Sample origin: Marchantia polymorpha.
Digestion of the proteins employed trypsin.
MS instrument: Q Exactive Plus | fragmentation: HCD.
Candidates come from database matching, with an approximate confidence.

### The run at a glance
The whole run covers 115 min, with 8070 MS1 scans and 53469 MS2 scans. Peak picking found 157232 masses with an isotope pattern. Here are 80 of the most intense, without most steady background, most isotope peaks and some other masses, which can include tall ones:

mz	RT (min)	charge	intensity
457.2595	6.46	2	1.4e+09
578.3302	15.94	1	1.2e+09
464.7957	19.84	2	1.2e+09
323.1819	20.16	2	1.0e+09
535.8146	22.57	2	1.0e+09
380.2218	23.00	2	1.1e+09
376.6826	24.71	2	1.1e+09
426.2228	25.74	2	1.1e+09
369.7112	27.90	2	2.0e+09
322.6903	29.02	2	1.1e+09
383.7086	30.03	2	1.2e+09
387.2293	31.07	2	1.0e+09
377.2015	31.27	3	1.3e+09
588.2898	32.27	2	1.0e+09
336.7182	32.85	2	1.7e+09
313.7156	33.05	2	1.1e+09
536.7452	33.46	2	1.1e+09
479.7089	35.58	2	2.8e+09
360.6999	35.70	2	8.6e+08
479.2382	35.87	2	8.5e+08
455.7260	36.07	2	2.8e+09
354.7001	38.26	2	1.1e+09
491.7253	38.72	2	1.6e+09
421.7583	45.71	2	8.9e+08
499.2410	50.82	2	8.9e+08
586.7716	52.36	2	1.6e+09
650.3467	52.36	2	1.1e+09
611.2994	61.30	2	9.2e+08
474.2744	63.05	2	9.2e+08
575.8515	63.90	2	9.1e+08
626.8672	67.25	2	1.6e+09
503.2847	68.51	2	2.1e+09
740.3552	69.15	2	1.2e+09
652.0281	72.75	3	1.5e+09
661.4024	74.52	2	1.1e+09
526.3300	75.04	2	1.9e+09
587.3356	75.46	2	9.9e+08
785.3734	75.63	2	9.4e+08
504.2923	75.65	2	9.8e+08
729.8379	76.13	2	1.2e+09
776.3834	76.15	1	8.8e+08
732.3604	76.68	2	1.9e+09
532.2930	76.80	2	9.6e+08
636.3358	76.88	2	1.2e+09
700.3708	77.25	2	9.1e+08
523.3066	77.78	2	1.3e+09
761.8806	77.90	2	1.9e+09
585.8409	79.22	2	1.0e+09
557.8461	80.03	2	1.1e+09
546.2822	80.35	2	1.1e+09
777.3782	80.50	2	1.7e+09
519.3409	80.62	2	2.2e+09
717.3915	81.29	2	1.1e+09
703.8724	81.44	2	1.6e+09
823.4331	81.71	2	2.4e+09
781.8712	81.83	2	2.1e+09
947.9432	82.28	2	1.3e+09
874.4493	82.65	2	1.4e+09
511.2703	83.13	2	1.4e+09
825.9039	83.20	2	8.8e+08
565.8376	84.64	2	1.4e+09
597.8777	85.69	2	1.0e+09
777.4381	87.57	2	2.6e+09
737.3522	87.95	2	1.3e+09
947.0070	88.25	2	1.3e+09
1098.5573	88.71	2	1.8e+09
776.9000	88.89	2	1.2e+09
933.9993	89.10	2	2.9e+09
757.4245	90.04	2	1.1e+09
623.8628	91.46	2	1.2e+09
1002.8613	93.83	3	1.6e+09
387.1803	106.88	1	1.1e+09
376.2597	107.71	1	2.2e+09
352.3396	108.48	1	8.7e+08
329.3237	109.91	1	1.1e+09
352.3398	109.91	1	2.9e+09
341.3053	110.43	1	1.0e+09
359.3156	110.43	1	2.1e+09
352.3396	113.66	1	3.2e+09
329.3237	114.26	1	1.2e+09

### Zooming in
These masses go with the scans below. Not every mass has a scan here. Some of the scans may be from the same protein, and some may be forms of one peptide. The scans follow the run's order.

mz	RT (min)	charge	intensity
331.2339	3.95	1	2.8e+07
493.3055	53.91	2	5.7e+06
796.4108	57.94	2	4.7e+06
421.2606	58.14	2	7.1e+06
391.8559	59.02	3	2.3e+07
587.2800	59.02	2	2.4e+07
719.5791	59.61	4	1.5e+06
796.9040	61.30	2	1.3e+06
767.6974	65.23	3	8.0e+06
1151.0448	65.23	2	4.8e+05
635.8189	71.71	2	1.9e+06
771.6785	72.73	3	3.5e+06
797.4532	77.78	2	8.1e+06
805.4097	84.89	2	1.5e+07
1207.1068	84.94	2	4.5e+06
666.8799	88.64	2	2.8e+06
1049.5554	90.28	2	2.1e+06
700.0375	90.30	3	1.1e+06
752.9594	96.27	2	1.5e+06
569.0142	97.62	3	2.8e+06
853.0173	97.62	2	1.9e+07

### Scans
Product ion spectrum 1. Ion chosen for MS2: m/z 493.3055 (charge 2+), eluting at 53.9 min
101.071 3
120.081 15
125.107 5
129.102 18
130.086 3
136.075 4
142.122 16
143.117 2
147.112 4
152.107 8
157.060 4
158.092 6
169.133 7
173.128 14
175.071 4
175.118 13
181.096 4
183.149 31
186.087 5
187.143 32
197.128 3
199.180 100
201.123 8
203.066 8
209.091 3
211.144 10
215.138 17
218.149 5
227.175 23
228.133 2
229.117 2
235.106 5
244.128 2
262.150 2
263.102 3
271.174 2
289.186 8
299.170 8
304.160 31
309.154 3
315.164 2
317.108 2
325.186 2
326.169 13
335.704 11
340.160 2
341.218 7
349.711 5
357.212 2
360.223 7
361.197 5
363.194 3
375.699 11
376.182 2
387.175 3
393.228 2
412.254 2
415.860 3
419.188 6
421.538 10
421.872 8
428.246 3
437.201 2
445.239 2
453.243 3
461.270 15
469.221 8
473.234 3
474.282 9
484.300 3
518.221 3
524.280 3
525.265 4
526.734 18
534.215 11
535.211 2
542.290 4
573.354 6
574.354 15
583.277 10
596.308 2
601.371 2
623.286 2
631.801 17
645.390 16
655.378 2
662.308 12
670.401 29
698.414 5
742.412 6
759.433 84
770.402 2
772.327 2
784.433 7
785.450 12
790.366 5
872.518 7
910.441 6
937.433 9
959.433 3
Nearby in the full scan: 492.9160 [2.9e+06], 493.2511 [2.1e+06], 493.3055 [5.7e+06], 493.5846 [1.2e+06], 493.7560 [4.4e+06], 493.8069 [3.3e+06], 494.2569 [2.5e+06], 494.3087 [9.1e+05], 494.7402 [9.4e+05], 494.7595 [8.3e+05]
Matches:
#1 LINALTAAAK	0.99
Ions assigned: y1 +K 147.112, y2 +A 218.149, y3 +A 289.186, y4 +A 360.223, y5 +T 461.270, y6 +L 574.354, y7 +A 645.390, y8 +N 759.433, y9 +I 872.518, b2 +LI 227.175, b3 +N 341.218, b4 +A 412.254, y1-18 129.102, y1-17 130.086, y2-17 201.123, y3-18 271.174, y8-17 742.412, y9-17^2 428.246, a2 199.180, parent-18^2 484.300, internal-TAA 244.128, internal-INA 299.170, internal-TAAA 315.164, internal-ALTA 357.212
Probably mixed in: LTPIDFQKDDER, charge 3, m/z 492.92; its peaks: y1 175.118, b2 215.138, y2 304.160, y3 419.188, y4 534.215, y5 662.308, y6 790.366, y7 937.433

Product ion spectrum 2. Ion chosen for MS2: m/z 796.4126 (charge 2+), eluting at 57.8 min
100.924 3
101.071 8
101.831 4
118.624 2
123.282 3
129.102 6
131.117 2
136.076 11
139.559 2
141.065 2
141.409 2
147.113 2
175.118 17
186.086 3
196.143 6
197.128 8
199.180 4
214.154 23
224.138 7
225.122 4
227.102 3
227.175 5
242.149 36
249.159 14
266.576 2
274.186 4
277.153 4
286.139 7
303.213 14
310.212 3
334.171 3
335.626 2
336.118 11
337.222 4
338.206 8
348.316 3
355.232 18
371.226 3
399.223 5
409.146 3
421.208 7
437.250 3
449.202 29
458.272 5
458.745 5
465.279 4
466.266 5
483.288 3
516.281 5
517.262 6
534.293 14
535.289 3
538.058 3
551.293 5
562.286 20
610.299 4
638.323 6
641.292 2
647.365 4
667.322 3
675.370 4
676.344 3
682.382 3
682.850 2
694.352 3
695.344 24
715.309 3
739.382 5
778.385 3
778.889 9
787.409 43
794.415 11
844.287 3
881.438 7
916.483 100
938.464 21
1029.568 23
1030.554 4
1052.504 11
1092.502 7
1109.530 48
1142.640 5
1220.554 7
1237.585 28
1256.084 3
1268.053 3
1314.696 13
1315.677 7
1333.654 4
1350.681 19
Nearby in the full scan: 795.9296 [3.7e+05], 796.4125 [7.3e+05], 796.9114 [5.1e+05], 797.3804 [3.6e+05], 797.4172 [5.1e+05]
Matches:
#1 QLLQGNGSVGSNYVR	0.99
Ions assigned: y1 +R 175.118, y2 +V 274.186, y3 +Y 437.250, y4 +N 551.293, y5 +S 638.323, y6 +G 695.344, y7 +V 794.415, y8 +S 881.438, y9 +G 938.464, y10 +N 1052.504, y11 +G 1109.530, y12 +Q 1237.585, y13 +L 1350.681, b2 +QL 242.149, b3 +L 355.232, b4 +Q 483.288, y11-17 1092.502, y12-17 1220.554, y12-18^2 610.299, y13-17 1333.654, y13-17^2 667.322, b2-18 224.138, b2-17 225.122, b3-18 337.222, b3-17 338.206, b4-18 465.279, b4-17 466.266, b7-17 694.352, a1 101.071, a2 214.154, parent-18^2 787.409, internal-QG 186.086, internal-LL-28 199.180, internal-LL 227.175, Y immonium 136.076
Probably mixed in: IYGDIIPATTQDKR, charge 2, m/z 795.93; its peaks: b2 277.153, y2 303.213, b4 449.202, b5 562.286, b6 675.370, y8 916.483, y9 1029.568, y10 1142.640, y12 1314.696

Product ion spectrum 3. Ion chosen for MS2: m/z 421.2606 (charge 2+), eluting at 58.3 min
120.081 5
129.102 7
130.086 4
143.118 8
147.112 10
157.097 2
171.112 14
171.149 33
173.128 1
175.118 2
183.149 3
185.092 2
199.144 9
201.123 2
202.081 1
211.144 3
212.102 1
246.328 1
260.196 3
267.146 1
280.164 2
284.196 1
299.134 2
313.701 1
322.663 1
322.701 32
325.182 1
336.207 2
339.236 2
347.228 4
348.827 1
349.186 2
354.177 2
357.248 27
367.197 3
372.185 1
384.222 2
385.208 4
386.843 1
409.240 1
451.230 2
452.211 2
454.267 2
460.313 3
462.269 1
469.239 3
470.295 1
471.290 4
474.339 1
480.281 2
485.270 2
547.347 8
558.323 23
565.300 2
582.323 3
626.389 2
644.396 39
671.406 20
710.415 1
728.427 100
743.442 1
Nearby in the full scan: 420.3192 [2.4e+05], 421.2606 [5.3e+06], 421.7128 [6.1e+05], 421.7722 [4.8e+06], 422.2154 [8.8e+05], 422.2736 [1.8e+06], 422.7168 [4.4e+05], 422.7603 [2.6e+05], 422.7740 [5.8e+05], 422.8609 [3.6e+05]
Matches:
#1 IGLSNPLK	0.99
Ions assigned: y1 +K 147.112, y2 +L 260.196, y3 +P 357.248, y4 +N 471.290, y5 +S 558.323, y6 +L 671.406, y6^2 336.207, y7 +G 728.427, b2 +IG 171.112, b3 +L 284.196, b5 +SN 485.270, b6 +P 582.323, y1-18 129.102, y1-17 130.086, y3-18 339.236, y4-17 454.267, y7-18 710.415, b6-17 565.300, a2 143.118, internal-LS-28 173.128, internal-PL-28 183.149, internal-LS 201.123, internal-SN 202.081, internal-PL 211.144, internal-NP 212.102, internal-SNP 299.134, internal-GLSN 372.185
Probably mixed in: VVPSLSLK, charge 2, m/z 421.77; its peaks: b2 199.144, y3 347.228, y4 460.313, y5 547.347, y6 644.396

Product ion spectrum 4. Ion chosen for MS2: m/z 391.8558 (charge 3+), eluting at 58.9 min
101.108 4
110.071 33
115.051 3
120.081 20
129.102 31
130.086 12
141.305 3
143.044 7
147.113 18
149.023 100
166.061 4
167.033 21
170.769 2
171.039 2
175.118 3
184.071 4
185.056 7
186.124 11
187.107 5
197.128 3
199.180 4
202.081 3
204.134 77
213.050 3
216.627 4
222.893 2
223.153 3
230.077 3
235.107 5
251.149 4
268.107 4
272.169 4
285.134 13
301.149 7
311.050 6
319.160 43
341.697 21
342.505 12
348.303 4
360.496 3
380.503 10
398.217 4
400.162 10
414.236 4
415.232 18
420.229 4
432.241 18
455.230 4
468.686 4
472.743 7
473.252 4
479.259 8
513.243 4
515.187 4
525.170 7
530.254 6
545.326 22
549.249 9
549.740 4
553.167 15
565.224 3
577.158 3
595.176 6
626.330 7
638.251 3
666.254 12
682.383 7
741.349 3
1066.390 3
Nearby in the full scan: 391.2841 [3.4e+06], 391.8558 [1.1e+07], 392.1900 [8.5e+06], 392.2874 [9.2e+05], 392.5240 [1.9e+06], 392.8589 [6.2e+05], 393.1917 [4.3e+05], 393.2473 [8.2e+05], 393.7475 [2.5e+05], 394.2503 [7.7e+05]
Matches:
#1 NDDFHLLDGK	0.99
Ions assigned: y1 +K 147.113, y2 +G 204.134, y3 +D 319.160, y4 +L 432.241, y4^2 216.627, y5 +L 545.326, y6 +H 682.383, y6^2 341.697, y7^2 +F 415.232, y8^2 +D 472.743, y9^2 +D 530.254, b2 +ND 230.077, y1-18 129.102, y1-17 130.086, y2-18 186.124, y2-17 187.107, y3-18 301.149, y4-18 414.236, b2-17 213.050, a2 202.081, internal-HL-28 223.153, internal-HL 251.149, internal-FH 285.134, internal-FHL 398.217, internal-DFH 400.162, internal-HLLD 479.259, internal-DFHL 513.243, internal-DDFH 515.187, K immonium 101.108, H immonium 110.071, F immonium 120.081

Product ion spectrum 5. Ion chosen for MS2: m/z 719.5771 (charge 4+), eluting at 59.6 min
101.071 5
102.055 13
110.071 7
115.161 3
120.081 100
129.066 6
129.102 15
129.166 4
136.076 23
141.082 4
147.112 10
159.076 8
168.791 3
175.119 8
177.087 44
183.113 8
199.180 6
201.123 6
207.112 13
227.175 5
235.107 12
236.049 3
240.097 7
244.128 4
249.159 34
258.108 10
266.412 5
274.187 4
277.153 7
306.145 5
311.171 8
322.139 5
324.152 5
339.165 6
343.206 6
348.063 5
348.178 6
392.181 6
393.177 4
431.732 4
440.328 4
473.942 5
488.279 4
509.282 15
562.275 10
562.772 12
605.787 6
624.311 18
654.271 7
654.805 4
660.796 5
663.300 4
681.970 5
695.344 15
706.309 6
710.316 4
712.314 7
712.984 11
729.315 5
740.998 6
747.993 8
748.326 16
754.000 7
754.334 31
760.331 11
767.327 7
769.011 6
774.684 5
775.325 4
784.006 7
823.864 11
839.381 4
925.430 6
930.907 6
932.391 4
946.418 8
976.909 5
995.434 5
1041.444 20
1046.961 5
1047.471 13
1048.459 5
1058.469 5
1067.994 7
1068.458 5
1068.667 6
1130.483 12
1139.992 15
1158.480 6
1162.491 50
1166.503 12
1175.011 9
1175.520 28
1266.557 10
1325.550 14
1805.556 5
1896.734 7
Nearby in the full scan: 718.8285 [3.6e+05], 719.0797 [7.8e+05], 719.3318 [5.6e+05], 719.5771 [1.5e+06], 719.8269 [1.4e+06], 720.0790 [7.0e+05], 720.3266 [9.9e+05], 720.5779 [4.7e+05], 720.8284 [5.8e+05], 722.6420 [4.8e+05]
Matches:
#1 DKVGEVEEEDVIDGHADDEVADGPAHK	0.90
Ions assigned: y1 +K 147.112, y5 509.282, y6 +D 624.311, y7 +A 695.344, y7^2 348.178, y15^2 767.327, y16^2 +I 823.864, y18^2 +DV 930.907, y19^2 +E 995.434, b2 +DK 244.128, b10 1130.483, b18^2 976.909, b19^2 +E 1041.444, y1-18 129.102, y7-18^2 339.165, b12-17^2 663.300, b22-18^2 1175.011, E immonium 102.055, H immonium 110.071

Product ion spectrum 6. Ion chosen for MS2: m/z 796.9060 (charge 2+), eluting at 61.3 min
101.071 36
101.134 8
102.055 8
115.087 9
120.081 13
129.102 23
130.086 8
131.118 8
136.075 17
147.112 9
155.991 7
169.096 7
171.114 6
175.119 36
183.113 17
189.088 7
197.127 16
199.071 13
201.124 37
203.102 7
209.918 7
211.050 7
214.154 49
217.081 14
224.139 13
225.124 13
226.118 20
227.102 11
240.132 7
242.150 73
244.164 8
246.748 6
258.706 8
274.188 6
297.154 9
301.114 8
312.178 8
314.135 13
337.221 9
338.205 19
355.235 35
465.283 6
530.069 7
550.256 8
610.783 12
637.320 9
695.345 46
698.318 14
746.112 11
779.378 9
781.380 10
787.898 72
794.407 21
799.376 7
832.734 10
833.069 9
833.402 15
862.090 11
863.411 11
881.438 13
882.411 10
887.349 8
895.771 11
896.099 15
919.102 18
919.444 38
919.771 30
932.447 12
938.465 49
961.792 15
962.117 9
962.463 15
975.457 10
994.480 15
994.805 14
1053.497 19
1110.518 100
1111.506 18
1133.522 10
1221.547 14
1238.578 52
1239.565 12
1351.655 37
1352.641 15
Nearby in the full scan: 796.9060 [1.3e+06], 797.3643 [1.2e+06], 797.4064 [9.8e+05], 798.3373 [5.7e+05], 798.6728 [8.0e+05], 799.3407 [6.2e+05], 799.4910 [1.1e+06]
Against scan 2, this peptide measures about 0.99 Da heavier. The peaks in common include scan 2's b2, b3, y1, y2, y6, y7, y8 and y9. Moved by the same mass: that scan's y10 to 1053.497, y11 to 1110.518, y12 to 1238.578, y13 to 1351.655.
Matches:
#1 QLLQGN(+0.98)GSVGSNYVR	0.99
Ions assigned: y1 +R 175.119, y2 +V 274.188, y6 695.345, y7 +V 794.407, y8 +S 881.438, y9 +G 938.465, y10 +N(+0.98) 1053.497, y11 +G 1110.518, y12 +Q 1238.578, y13 +L 1351.655, b2 +QL 242.150, b3 +L 355.235, y12-17 1221.547, y12-18^2 610.783, b2-18 224.139, b2-17 225.124, b3-18 337.221, b3-17 338.205, b4-18 465.283, b6-18 637.320, b8-18 781.380, a1 101.071, a2 214.154, parent-18^2 787.898, internal-QGN(+0.98) 301.114, Y immonium 136.075

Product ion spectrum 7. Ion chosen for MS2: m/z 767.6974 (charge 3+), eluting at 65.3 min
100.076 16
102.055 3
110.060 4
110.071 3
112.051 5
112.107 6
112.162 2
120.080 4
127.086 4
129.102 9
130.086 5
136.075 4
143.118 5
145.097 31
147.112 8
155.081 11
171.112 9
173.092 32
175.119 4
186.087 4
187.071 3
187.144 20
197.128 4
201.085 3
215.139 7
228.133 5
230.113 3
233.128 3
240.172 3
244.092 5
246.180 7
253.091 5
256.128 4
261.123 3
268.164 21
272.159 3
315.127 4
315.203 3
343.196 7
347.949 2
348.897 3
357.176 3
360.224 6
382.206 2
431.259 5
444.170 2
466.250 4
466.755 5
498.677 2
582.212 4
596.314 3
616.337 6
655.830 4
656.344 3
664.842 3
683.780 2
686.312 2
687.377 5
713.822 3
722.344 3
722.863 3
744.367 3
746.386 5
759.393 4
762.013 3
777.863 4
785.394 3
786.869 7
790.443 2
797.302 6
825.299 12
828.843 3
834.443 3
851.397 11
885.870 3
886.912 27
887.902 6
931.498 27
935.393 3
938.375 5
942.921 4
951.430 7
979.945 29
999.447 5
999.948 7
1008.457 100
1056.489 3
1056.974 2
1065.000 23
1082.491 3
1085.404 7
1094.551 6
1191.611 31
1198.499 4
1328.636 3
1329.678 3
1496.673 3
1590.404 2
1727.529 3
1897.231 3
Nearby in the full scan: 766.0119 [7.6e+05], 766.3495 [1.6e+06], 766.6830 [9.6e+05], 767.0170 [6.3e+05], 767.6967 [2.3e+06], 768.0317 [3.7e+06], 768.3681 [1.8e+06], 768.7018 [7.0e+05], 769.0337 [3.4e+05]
Matches:
#1 ATLGGEAEEDHPYPFAGQANVK	0.99
Ions assigned: y1 +K 147.112, y2 +V 246.180, y3 +N 360.224, y4 +A 431.259, y6 +GQ 616.337, y7 +A 687.377, y8 +F 834.443, y9 +P 931.498, y9^2 466.250, y10 +Y 1094.551, y11 +P 1191.611, y11^2 596.314, y12^2 +H 664.842, y13^2 +D 722.344, y14^2 +E 786.869, y15^2 +E 851.397, y16^2 +A 886.912, y17^2 +E 951.430, y18^2 +G 979.945, y19^2 +G 1008.457, y20^2 +L 1065.000, b2 +AT 173.092, b4 +LG 343.196, y1-18 129.102, y1-17 130.086, y14-18^2 777.863, y17-17^2 942.921, y19-18^2 999.447, y19-17^2 999.948, y20-17^2 1056.489, b2-18 155.081, b3-18 268.164, b5-18 382.206, a2 145.097, a4 315.203, parent-17^3 762.013, internal-LG-28 143.118, internal-LG 171.112, internal-GQ 186.087, internal-GE 187.071, internal-TL-28 187.144, internal-TL-18 197.128, internal-EA 201.085, internal-TL 215.139, internal-LGG 228.133, internal-PY-28 233.128, internal-GGE 244.092, internal-DH 253.091, internal-PY 261.123, internal-TLG 272.159, internal-GGEA 315.127, internal-LGGE 357.176, E immonium 102.055, H immonium 110.071, F immonium 120.080, Y immonium 136.075, y9^2 M+1 466.755

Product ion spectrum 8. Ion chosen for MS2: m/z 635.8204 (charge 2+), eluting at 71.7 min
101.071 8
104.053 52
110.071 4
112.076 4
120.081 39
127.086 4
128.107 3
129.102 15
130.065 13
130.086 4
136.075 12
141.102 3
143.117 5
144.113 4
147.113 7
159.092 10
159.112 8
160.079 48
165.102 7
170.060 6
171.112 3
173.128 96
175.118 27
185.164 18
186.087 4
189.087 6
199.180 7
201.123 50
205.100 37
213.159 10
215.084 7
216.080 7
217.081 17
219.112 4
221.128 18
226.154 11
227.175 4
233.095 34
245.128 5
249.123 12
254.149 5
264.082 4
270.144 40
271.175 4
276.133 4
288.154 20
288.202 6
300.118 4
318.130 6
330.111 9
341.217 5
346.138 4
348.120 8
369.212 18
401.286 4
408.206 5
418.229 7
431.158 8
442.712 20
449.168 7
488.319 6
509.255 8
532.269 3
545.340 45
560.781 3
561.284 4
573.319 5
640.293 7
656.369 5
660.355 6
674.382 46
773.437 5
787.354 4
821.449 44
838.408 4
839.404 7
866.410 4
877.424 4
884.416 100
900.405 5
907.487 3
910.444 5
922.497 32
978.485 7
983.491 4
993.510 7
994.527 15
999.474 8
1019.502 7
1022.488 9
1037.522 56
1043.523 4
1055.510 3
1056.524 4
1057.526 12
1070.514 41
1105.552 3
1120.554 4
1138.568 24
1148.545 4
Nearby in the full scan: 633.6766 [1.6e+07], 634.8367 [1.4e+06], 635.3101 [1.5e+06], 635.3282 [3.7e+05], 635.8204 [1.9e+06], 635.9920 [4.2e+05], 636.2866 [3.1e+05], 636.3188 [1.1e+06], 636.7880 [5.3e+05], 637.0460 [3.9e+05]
Matches:
#1 TVSVPFMTSSSK	0.99
Ions assigned: y1 +K 147.113, y4 +SSS 408.206, y5 +T 509.255, y6 +M 640.293, y8 +PF 884.416, y8^2 442.712, y9 +V 983.491, y10 +S 1070.514, b2 +TV 201.123, b3 +S 288.154, y1-18 129.102, y1-17 130.086, y8-18 866.410, b3-18 270.144, b4-18 369.212, a2 173.128, M immonium 104.053, F immonium 120.081

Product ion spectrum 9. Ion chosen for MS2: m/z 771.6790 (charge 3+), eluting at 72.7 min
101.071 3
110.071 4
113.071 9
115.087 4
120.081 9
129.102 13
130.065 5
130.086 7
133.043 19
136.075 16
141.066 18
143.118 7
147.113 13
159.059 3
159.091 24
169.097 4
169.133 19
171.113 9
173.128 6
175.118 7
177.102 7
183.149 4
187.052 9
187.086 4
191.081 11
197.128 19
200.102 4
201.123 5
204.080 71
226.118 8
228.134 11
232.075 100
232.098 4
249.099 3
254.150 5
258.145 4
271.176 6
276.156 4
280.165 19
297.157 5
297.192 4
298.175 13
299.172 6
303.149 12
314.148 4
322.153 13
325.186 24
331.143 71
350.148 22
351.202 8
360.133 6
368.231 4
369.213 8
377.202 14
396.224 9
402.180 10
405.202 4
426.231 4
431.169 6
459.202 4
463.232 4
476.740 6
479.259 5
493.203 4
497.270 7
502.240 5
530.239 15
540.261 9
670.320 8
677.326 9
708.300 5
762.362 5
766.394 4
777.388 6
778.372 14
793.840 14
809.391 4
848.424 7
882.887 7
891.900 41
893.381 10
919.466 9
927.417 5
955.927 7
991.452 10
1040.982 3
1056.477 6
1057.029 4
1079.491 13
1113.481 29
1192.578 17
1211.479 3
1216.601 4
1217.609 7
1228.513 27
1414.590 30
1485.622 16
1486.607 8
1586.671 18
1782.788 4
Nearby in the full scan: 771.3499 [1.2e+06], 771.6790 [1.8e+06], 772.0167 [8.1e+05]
Matches:
#1 C(+57.02)AVAGAPVTAWDGYDTHYTEK selected as M+1	0.99
Ions assigned: y1 +K 147.113, y2 +E 276.156, y3 +T 377.202, y4 +Y 540.261, y5 +H 677.326, y6 +T 778.372, y9 +GYD 1113.481, y10 +D 1228.513, y11 +W 1414.590, y12 +A 1485.622, y13 +T 1586.671, y13^2 793.840, y15 +PV 1782.788, y15^2 891.900, y16^2 +A 927.417, y17^2 +G 955.927, y18^2 +A 991.452, y19^2 +V 1040.982, b2 +C(+57.02)A 232.075, b3 +V 331.143, b4 +A 402.180, b5 +G 459.202, b6 +A 530.239, y1-18 129.102, y1-17 130.086, y2-18 258.145, y10-17 1211.479, y15-18^2 882.887, b9-18 809.391, a1 133.043, a2 204.080, a3 303.149, a6 502.240, internal-AV-28 143.118, internal-AP 169.097, internal-PV-28 169.133, internal-AV 171.113, internal-VT-28 173.128, internal-PV 197.128, internal-AGA 200.102, internal-VT 201.123, internal-GAP 226.118, internal-VAG 228.134, internal-PVT-18 280.165, internal-AGAP 297.157, internal-PVT 298.175, internal-AVAG 299.172, internal-GAPV 325.186, internal-APVT 369.213, internal-PVTAWD 670.320, H immonium 110.071, Y immonium 136.075, W immonium 159.091

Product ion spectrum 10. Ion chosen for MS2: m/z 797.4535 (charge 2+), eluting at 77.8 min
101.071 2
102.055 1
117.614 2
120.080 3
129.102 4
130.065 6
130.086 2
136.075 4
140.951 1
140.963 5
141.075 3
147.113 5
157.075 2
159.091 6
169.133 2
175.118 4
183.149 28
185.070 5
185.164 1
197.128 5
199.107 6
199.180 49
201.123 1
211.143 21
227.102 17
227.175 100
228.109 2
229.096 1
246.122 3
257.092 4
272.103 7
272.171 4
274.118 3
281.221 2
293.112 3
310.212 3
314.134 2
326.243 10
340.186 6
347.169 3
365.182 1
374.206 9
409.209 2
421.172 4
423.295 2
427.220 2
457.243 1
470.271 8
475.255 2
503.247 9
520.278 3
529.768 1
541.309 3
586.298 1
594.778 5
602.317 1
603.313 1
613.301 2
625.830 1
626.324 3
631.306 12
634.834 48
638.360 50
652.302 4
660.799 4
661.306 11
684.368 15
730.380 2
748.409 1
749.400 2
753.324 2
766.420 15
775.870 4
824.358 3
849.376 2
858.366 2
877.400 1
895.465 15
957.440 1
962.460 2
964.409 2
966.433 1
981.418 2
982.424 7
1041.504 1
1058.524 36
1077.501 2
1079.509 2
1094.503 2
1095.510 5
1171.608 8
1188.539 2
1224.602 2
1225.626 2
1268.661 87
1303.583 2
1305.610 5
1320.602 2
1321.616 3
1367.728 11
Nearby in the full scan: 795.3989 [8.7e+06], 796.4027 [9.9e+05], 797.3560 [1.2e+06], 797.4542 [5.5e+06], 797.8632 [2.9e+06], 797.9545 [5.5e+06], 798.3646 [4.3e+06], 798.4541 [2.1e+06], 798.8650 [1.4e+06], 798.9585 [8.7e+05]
Matches:
#1 IIVPIYEQPAPTPR	0.99
Ions assigned: y1 +R 175.118, y2 +P 272.171, y4 +PT 470.271, y5 +A 541.309, y6 +P 638.360, y7 +Q 766.420, y8 +E 895.465, y9 +Y 1058.524, y9^2 529.768, y10 +I 1171.608, y11 +P 1268.661, y11^2 634.834, y12 +V 1367.728, y12^2 684.368, b2 +II 227.175, b3 +V 326.243, b4 +P 423.295, y7-18 748.409, y9-17 1041.504, y11-18^2 625.830, y11-17^2 626.324, a2 199.180, internal-VP-28 169.133, internal-PI-28 183.149, internal-VP 197.128, internal-PT 199.107, internal-PI 211.143, internal-YE 293.112, internal-IVP 310.212, internal-PIY 374.206, internal-YEQ 421.172, internal-PIYE 503.247, internal-PIYEQ 631.306, Q immonium 101.071, E immonium 102.055, Y immonium 136.075

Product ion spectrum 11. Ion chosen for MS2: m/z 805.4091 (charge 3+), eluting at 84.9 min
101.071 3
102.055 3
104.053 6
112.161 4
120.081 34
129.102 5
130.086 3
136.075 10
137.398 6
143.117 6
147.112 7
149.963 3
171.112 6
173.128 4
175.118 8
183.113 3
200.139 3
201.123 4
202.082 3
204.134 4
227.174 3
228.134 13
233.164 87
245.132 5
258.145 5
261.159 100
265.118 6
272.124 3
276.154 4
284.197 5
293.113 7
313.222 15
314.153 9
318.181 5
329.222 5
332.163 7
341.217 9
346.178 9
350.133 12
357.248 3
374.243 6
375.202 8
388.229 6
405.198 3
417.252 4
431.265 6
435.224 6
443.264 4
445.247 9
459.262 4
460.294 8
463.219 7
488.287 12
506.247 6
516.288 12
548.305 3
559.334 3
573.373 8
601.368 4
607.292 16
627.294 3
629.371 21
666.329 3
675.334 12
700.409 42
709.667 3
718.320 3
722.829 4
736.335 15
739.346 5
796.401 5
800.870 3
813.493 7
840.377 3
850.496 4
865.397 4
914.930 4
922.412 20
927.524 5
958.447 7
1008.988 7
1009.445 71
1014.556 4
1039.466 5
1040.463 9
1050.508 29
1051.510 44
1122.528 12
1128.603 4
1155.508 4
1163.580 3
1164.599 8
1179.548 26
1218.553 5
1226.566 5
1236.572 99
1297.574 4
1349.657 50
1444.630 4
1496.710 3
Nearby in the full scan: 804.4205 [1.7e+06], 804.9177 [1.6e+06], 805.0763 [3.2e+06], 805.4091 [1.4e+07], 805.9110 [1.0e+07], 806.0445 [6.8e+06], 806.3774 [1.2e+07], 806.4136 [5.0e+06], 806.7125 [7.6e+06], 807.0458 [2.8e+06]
Matches:
#1 YEGILYTVDTENSNIALQNVR selected as M+2	0.90
Ions assigned: y1 +R 175.118, y3 +NV 388.229, y4 +Q 516.288, y5 +L 629.371, y6 +A 700.409, y7 +I 813.493, y8 +N 927.524, y9 +S 1014.556, y10 +N 1128.603, b2 +YE 293.113, b3 +G 350.133, b4 +I 463.219, a2 265.118, a4 435.224, Q immonium 101.071, E immonium 102.055, Y immonium 136.075

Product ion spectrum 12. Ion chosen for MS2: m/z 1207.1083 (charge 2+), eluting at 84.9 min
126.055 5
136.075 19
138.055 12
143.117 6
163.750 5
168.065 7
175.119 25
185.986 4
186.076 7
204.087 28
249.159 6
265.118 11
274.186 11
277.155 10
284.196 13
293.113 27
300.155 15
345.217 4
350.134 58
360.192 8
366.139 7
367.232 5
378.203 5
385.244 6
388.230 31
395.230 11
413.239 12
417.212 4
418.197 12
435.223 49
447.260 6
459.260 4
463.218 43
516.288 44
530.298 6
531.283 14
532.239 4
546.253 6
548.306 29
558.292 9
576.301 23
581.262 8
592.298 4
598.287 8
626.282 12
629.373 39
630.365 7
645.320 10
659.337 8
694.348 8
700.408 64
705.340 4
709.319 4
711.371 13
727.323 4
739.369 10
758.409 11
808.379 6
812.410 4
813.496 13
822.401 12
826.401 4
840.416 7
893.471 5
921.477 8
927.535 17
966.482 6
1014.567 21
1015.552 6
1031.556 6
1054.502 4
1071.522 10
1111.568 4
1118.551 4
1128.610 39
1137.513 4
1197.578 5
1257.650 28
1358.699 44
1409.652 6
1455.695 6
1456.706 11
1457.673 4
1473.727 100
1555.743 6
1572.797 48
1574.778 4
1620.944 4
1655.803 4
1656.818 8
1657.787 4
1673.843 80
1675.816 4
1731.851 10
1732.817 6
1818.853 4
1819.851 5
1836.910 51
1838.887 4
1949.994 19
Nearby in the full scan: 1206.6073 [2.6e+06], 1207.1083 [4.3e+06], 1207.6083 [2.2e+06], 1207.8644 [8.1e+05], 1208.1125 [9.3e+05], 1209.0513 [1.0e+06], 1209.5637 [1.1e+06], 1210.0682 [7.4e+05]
Matches:
#1 YEGILYTVDTENSNIALQNVR selected as M+1	0.99
Ions assigned: y1 +R 175.119, y2 +V 274.186, y3 +N 388.230, y4 +Q 516.288, y5 +L 629.373, y6 +A 700.408, y7 +I 813.496, y8 +N 927.535, y9 +S 1014.567, y10 +N 1128.610, y11 +E 1257.650, y12 +T 1358.699, y13 +D 1473.727, y14 +V 1572.797, y15 +T 1673.843, y16 +Y 1836.910, y17 +L 1949.994, b2 +YE 293.113, b3 +G 350.134, b4 +I 463.218, b5 +L 576.301, b6 +Y 739.369, b7 +T 840.416, b9 +VD 1054.502, y13-17 1456.706, y15-17 1656.818, b5-18 558.292, b7-18 822.401, b8-18 921.477, a2 265.118, a4 435.223, a5 548.306, a6 711.371, internal-LY-28 249.159, internal-LY 277.155, internal-GIL 284.196, internal-EGI 300.155, internal-LYT-18 360.192, internal-LYT 378.203, internal-EGIL 413.239, internal-GILY 447.260, Y immonium 136.075

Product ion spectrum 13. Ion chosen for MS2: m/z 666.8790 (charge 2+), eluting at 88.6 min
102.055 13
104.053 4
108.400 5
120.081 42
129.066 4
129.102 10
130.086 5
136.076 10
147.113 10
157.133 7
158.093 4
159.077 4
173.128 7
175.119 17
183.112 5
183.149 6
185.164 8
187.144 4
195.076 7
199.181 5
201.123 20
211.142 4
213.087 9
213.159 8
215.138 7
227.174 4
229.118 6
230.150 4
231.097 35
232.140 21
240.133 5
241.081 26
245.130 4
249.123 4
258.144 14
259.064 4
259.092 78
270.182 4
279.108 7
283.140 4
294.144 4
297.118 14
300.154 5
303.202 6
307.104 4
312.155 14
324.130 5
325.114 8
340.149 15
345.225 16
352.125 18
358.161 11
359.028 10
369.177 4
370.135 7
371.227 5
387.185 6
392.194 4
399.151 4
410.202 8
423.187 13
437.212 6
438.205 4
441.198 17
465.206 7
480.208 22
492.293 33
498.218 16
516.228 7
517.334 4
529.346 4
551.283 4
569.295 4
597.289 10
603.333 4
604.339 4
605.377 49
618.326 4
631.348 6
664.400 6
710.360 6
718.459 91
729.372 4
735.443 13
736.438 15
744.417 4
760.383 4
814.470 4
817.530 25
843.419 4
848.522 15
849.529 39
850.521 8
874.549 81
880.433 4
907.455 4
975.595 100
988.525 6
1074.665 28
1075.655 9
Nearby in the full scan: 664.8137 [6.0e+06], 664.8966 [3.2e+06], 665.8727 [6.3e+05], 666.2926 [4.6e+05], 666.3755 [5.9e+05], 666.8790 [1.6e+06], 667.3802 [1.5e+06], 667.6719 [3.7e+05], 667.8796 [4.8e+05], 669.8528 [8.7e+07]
Matches:
#1 EEVTGVILFIGR	0.99
Ions assigned: y1 +R 175.119, y2 +G 232.140, y3 +I 345.225, y4 +F 492.293, y5 +L 605.377, y6 +I 718.459, y7 +V 817.530, y8 +G 874.549, y9 +T 975.595, y10 +V 1074.665, b2 +EE 259.092, b3 +V 358.161, b5 +TG 516.228, b9 988.525, y1-17 158.093, b2-18 241.081, b3-18 340.149, b4-18 441.198, b5-18 498.218, b6-18 597.289, a1 102.055, a2 231.097, internal-TG 159.077, internal-VT-28 173.128, internal-VT-18 183.112, internal-VI-28 185.164, internal-IL-28 199.181, internal-VT 201.123, internal-VI 213.159, internal-IL 227.174, internal-EV 229.118, internal-VTG-18 240.133, internal-VTG 258.144, internal-GVI 270.182, internal-TGVI 371.227, internal-EVTG 387.185, F immonium 120.081

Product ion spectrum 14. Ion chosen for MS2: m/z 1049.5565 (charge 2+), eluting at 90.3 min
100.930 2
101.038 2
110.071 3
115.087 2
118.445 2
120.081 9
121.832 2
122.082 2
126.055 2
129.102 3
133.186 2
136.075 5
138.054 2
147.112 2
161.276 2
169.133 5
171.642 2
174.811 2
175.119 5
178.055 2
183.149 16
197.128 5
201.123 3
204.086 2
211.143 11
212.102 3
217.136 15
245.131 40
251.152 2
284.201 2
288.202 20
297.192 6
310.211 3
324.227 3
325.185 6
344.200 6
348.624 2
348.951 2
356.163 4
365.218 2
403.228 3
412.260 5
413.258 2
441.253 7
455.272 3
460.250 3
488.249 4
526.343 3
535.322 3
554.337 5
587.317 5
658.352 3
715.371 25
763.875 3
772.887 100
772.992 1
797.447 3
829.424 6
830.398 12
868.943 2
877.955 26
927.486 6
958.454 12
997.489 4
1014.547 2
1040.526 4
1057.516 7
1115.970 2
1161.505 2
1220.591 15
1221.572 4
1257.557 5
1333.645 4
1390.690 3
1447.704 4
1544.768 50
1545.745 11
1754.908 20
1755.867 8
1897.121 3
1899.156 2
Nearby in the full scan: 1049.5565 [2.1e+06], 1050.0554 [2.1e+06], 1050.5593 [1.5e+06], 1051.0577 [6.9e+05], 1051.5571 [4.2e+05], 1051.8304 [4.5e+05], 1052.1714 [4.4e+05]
Matches:
#1 LMVPLPGGIYVQDGPSADLR	0.99
Ions assigned: y1 +R 175.119, y2 +L 288.202, y3 +D 403.228, y6 +PSA 658.352, y7 +G 715.371, y8 +D 830.398, y9 +Q 958.454, y10 +V 1057.516, y11 +Y 1220.591, y13 +GI 1390.690, y14 +G 1447.704, y15 +P 1544.768, y15^2 772.887, y16^2 +L 829.424, y17 +P 1754.908, y17^2 877.955, y18^2 +V 927.486, b2 +LM 245.131, b3 +V 344.200, b4 +P 441.253, b5 +L 554.337, y15-18^2 763.875, y17-18^2 868.943, a2 217.136, a4 413.258, a5 526.343, internal-VP-28 169.133, internal-PL-28 183.149, internal-VP 197.128, internal-PL 211.143, internal-PGG 212.102, internal-VPL 310.211, internal-LPGG 325.185, internal-PLPG 365.218, internal-PGGIY 488.249, internal-PLPGGI 535.322, internal-PGGIYV 587.317, Y immonium 136.075

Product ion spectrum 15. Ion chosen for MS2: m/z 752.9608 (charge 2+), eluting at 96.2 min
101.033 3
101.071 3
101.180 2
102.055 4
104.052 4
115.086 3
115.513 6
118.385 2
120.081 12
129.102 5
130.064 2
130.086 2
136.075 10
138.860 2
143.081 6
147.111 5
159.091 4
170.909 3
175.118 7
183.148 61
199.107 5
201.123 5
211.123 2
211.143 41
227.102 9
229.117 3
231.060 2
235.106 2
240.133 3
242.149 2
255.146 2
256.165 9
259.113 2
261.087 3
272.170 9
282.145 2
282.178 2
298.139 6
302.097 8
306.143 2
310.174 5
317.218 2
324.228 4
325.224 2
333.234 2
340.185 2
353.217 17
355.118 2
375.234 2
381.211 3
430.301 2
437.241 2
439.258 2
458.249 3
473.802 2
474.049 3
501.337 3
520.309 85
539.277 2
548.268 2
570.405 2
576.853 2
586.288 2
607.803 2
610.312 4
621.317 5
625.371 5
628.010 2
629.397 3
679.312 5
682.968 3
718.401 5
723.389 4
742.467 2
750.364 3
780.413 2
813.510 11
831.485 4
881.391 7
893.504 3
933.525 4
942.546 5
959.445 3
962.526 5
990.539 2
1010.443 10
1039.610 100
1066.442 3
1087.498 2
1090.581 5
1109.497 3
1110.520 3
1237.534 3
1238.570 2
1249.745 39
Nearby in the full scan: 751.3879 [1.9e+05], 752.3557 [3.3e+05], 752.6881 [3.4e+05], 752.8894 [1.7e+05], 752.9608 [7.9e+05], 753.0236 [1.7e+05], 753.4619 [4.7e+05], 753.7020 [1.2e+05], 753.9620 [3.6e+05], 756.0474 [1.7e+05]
Matches:
#1 AAIPIPEALQALGLK	0.99
Ions assigned: y1 +K 147.111, y3 +GL 317.218, y4 +L 430.301, y5 +A 501.337, y6 +Q 629.397, y8 +AL 813.510, y10 +PE 1039.610, y10^2 520.309, y11^2 +I 576.853, y12 +P 1249.745, y12^2 625.371, b2 +AA 143.081, b3 +I 256.165, b4 +P 353.217, y1-18 129.102, y1-17 130.086, a2 115.086, a4 325.224, internal-IP-28 183.148, internal-PE-28 199.107, internal-IP 211.143, internal-PE 227.102, internal-LQ 242.149, internal-AIP 282.178, internal-PEA 298.139, internal-IPI 324.228, internal-IPE 340.185, internal-PEALQ 539.277, Q immonium 101.071, E immonium 102.055

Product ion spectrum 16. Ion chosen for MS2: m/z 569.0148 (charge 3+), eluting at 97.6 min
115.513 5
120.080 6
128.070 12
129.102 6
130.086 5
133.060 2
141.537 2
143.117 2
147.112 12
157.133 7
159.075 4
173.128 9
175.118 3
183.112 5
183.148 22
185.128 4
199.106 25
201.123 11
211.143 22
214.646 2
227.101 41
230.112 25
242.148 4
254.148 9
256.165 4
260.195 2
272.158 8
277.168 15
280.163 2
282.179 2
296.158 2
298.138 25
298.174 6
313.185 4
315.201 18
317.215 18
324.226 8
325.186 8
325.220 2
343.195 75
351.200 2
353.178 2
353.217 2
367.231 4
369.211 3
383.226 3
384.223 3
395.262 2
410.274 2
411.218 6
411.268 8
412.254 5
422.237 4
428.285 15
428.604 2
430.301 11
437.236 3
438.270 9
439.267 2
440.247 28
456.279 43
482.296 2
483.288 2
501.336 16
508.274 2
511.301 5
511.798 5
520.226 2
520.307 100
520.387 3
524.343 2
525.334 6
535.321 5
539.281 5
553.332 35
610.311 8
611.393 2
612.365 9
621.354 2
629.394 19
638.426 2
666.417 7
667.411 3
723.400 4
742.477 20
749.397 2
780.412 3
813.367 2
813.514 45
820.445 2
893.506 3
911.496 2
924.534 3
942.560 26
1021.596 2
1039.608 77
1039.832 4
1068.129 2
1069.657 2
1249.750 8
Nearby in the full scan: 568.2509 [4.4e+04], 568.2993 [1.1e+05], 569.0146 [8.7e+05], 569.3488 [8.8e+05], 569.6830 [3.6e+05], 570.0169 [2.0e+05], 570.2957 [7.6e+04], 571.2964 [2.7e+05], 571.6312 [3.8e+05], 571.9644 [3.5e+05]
Compared with scan 15, this peptide measures about 200.12 Da heavier. Shared peaks include scan 15's y3, y4, y5, y6, y8, y10, y10^2 and y12. Shifted by that mass: that scan's b2 to 343.195 (b4 here), b3 to 456.279 (b5 here), b4 to 553.332 (b6 here).
Matches:
#1 ISAAIPIPEALQALGLK	0.99
Ions assigned: y1 +K 147.112, y2 +L 260.195, y3 +G 317.215, y4 +L 430.301, y5 +A 501.336, y6 +Q 629.394, y6^2 315.201, y7 +L 742.477, y8 +A 813.514, y9 +E 942.560, y10 +P 1039.608, y10^2 520.307, y12 +PI 1249.750, b2 +IS 201.123, b3 +A 272.158, b4 +A 343.195, b5 +I 456.279, b6 +P 553.332, b7 +I 666.417, y1-18 129.102, y1-17 130.086, y6-17 612.365, y10-18 1021.596, y10-18^2 511.301, y10-17^2 511.798, b2-18 183.112, b3-18 254.148, b4-18 325.186, b5-18 438.270, b6-18 535.321, a2 173.128, a5 428.285, a6 525.334, internal-AI-28 157.133, internal-SA 159.075, internal-IP-28 183.148, internal-AI 185.128, internal-PE-28 199.106, internal-IP 211.143, internal-PE 227.101, internal-SAA 230.112, internal-LQ 242.148, internal-AAI 256.165, internal-AIP 282.179, internal-PEA 298.138, internal-ALQ 313.185, internal-IPI 324.226, internal-AAIP 353.217, internal-ALQA 384.223, internal-AIPI 395.262, internal-PIPE 437.236, internal-PIPEA 508.274, internal-PEALQ 539.281, internal-PEALQA 610.311, internal-PIPEAL 621.354

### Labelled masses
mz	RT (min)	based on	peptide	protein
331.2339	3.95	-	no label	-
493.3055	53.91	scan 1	LINALTAAAK	Peptidase S9 prolyl oligopeptidase catalytic domain-containing protein (A0AAF6ALS1)
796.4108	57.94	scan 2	QLLQGNGSVGSNYVR	DFDF domain-containing protein (A0A176VMD4)
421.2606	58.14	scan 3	IGLSNPLK	DFDF domain-containing protein (A0A176VMD4)
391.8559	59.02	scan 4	NDDFHLLDGK	Serpin domain-containing protein (A0AAF6AJY0)
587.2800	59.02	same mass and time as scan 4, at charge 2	NDDFHLLDGK	Serpin domain-containing protein (A0AAF6AJY0)
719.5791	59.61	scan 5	DKVGEVEEEDVIDGHADDEVADGPAHK	DFDF domain-containing protein (A0A176VMD4)
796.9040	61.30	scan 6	QLLQGN(+0.98)GSVGSNYVR	DFDF domain-containing protein (A0A176VMD4)
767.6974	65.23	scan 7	ATLGGEAEEDHPYPFAGQANVK	Peptidase S9 prolyl oligopeptidase catalytic domain-containing protein (A0AAF6ALS1)
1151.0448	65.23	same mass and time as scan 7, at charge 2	ATLGGEAEEDHPYPFAGQANVK	Peptidase S9 prolyl oligopeptidase catalytic domain-containing protein (A0AAF6ALS1)
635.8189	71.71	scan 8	TVSVPFMTSSSK	Serpin domain-containing protein (A0AAF6AJY0)
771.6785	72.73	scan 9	C(+57.02)AVAGAPVTAWDGYDTHYTEK selected as M+1	Peptidase S9 prolyl oligopeptidase catalytic domain-containing protein (A0AAF6ALS1)
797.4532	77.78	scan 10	IIVPIYEQPAPTPR	Peptidase S9 prolyl oligopeptidase catalytic domain-containing protein (A0AAF6ALS1)
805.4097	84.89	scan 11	YEGILYTVDTENSNIALQNVR selected as M+2	DFDF domain-containing protein (A0A176VMD4)
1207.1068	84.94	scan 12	YEGILYTVDTENSNIALQNVR selected as M+1	DFDF domain-containing protein (A0A176VMD4)
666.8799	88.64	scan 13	EEVTGVILFIGR	Serpin domain-containing protein (A0AAF6AJY0)
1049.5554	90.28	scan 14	LMVPLPGGIYVQDGPSADLR	Peptidase S9 prolyl oligopeptidase catalytic domain-containing protein (A0AAF6ALS1)
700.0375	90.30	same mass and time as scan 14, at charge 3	LMVPLPGGIYVQDGPSADLR	Peptidase S9 prolyl oligopeptidase catalytic domain-containing protein (A0AAF6ALS1)
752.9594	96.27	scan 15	AAIPIPEALQALGLK	Serpin domain-containing protein (A0AAF6AJY0)
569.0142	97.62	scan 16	ISAAIPIPEALQALGLK	Serpin domain-containing protein (A0AAF6AJY0)
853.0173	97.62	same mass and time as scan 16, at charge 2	ISAAIPIPEALQALGLK	Serpin domain-containing protein (A0AAF6AJY0)

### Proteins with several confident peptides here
- Scans 1, 7, 9, 10 and 14: 5 peptides of Peptidase S9 prolyl oligopeptidase catalytic domain-containing protein (Mp_1g05350, A0AAF6ALS1). These scans cover residues 146-165, 267-288, 503-516, 667-687 and 734-743 of its 778 residues.
- Scans 2, 3, 5, 6, 11 and 12: 4 peptides of DFDF domain-containing protein (AXG93_2116s1060, A0A176VMD4). These scans cover residues 29-49, 378-385, 426-440 and 492-518 of its 617 residues.
- Scans 4, 8, 13, 15 and 16: 5 peptides of Serpin domain-containing protein (Mp_1g00380, A0AAF6AJY0). These scans cover residues 189-210, 283-299 and 374-385 of its 393 residues.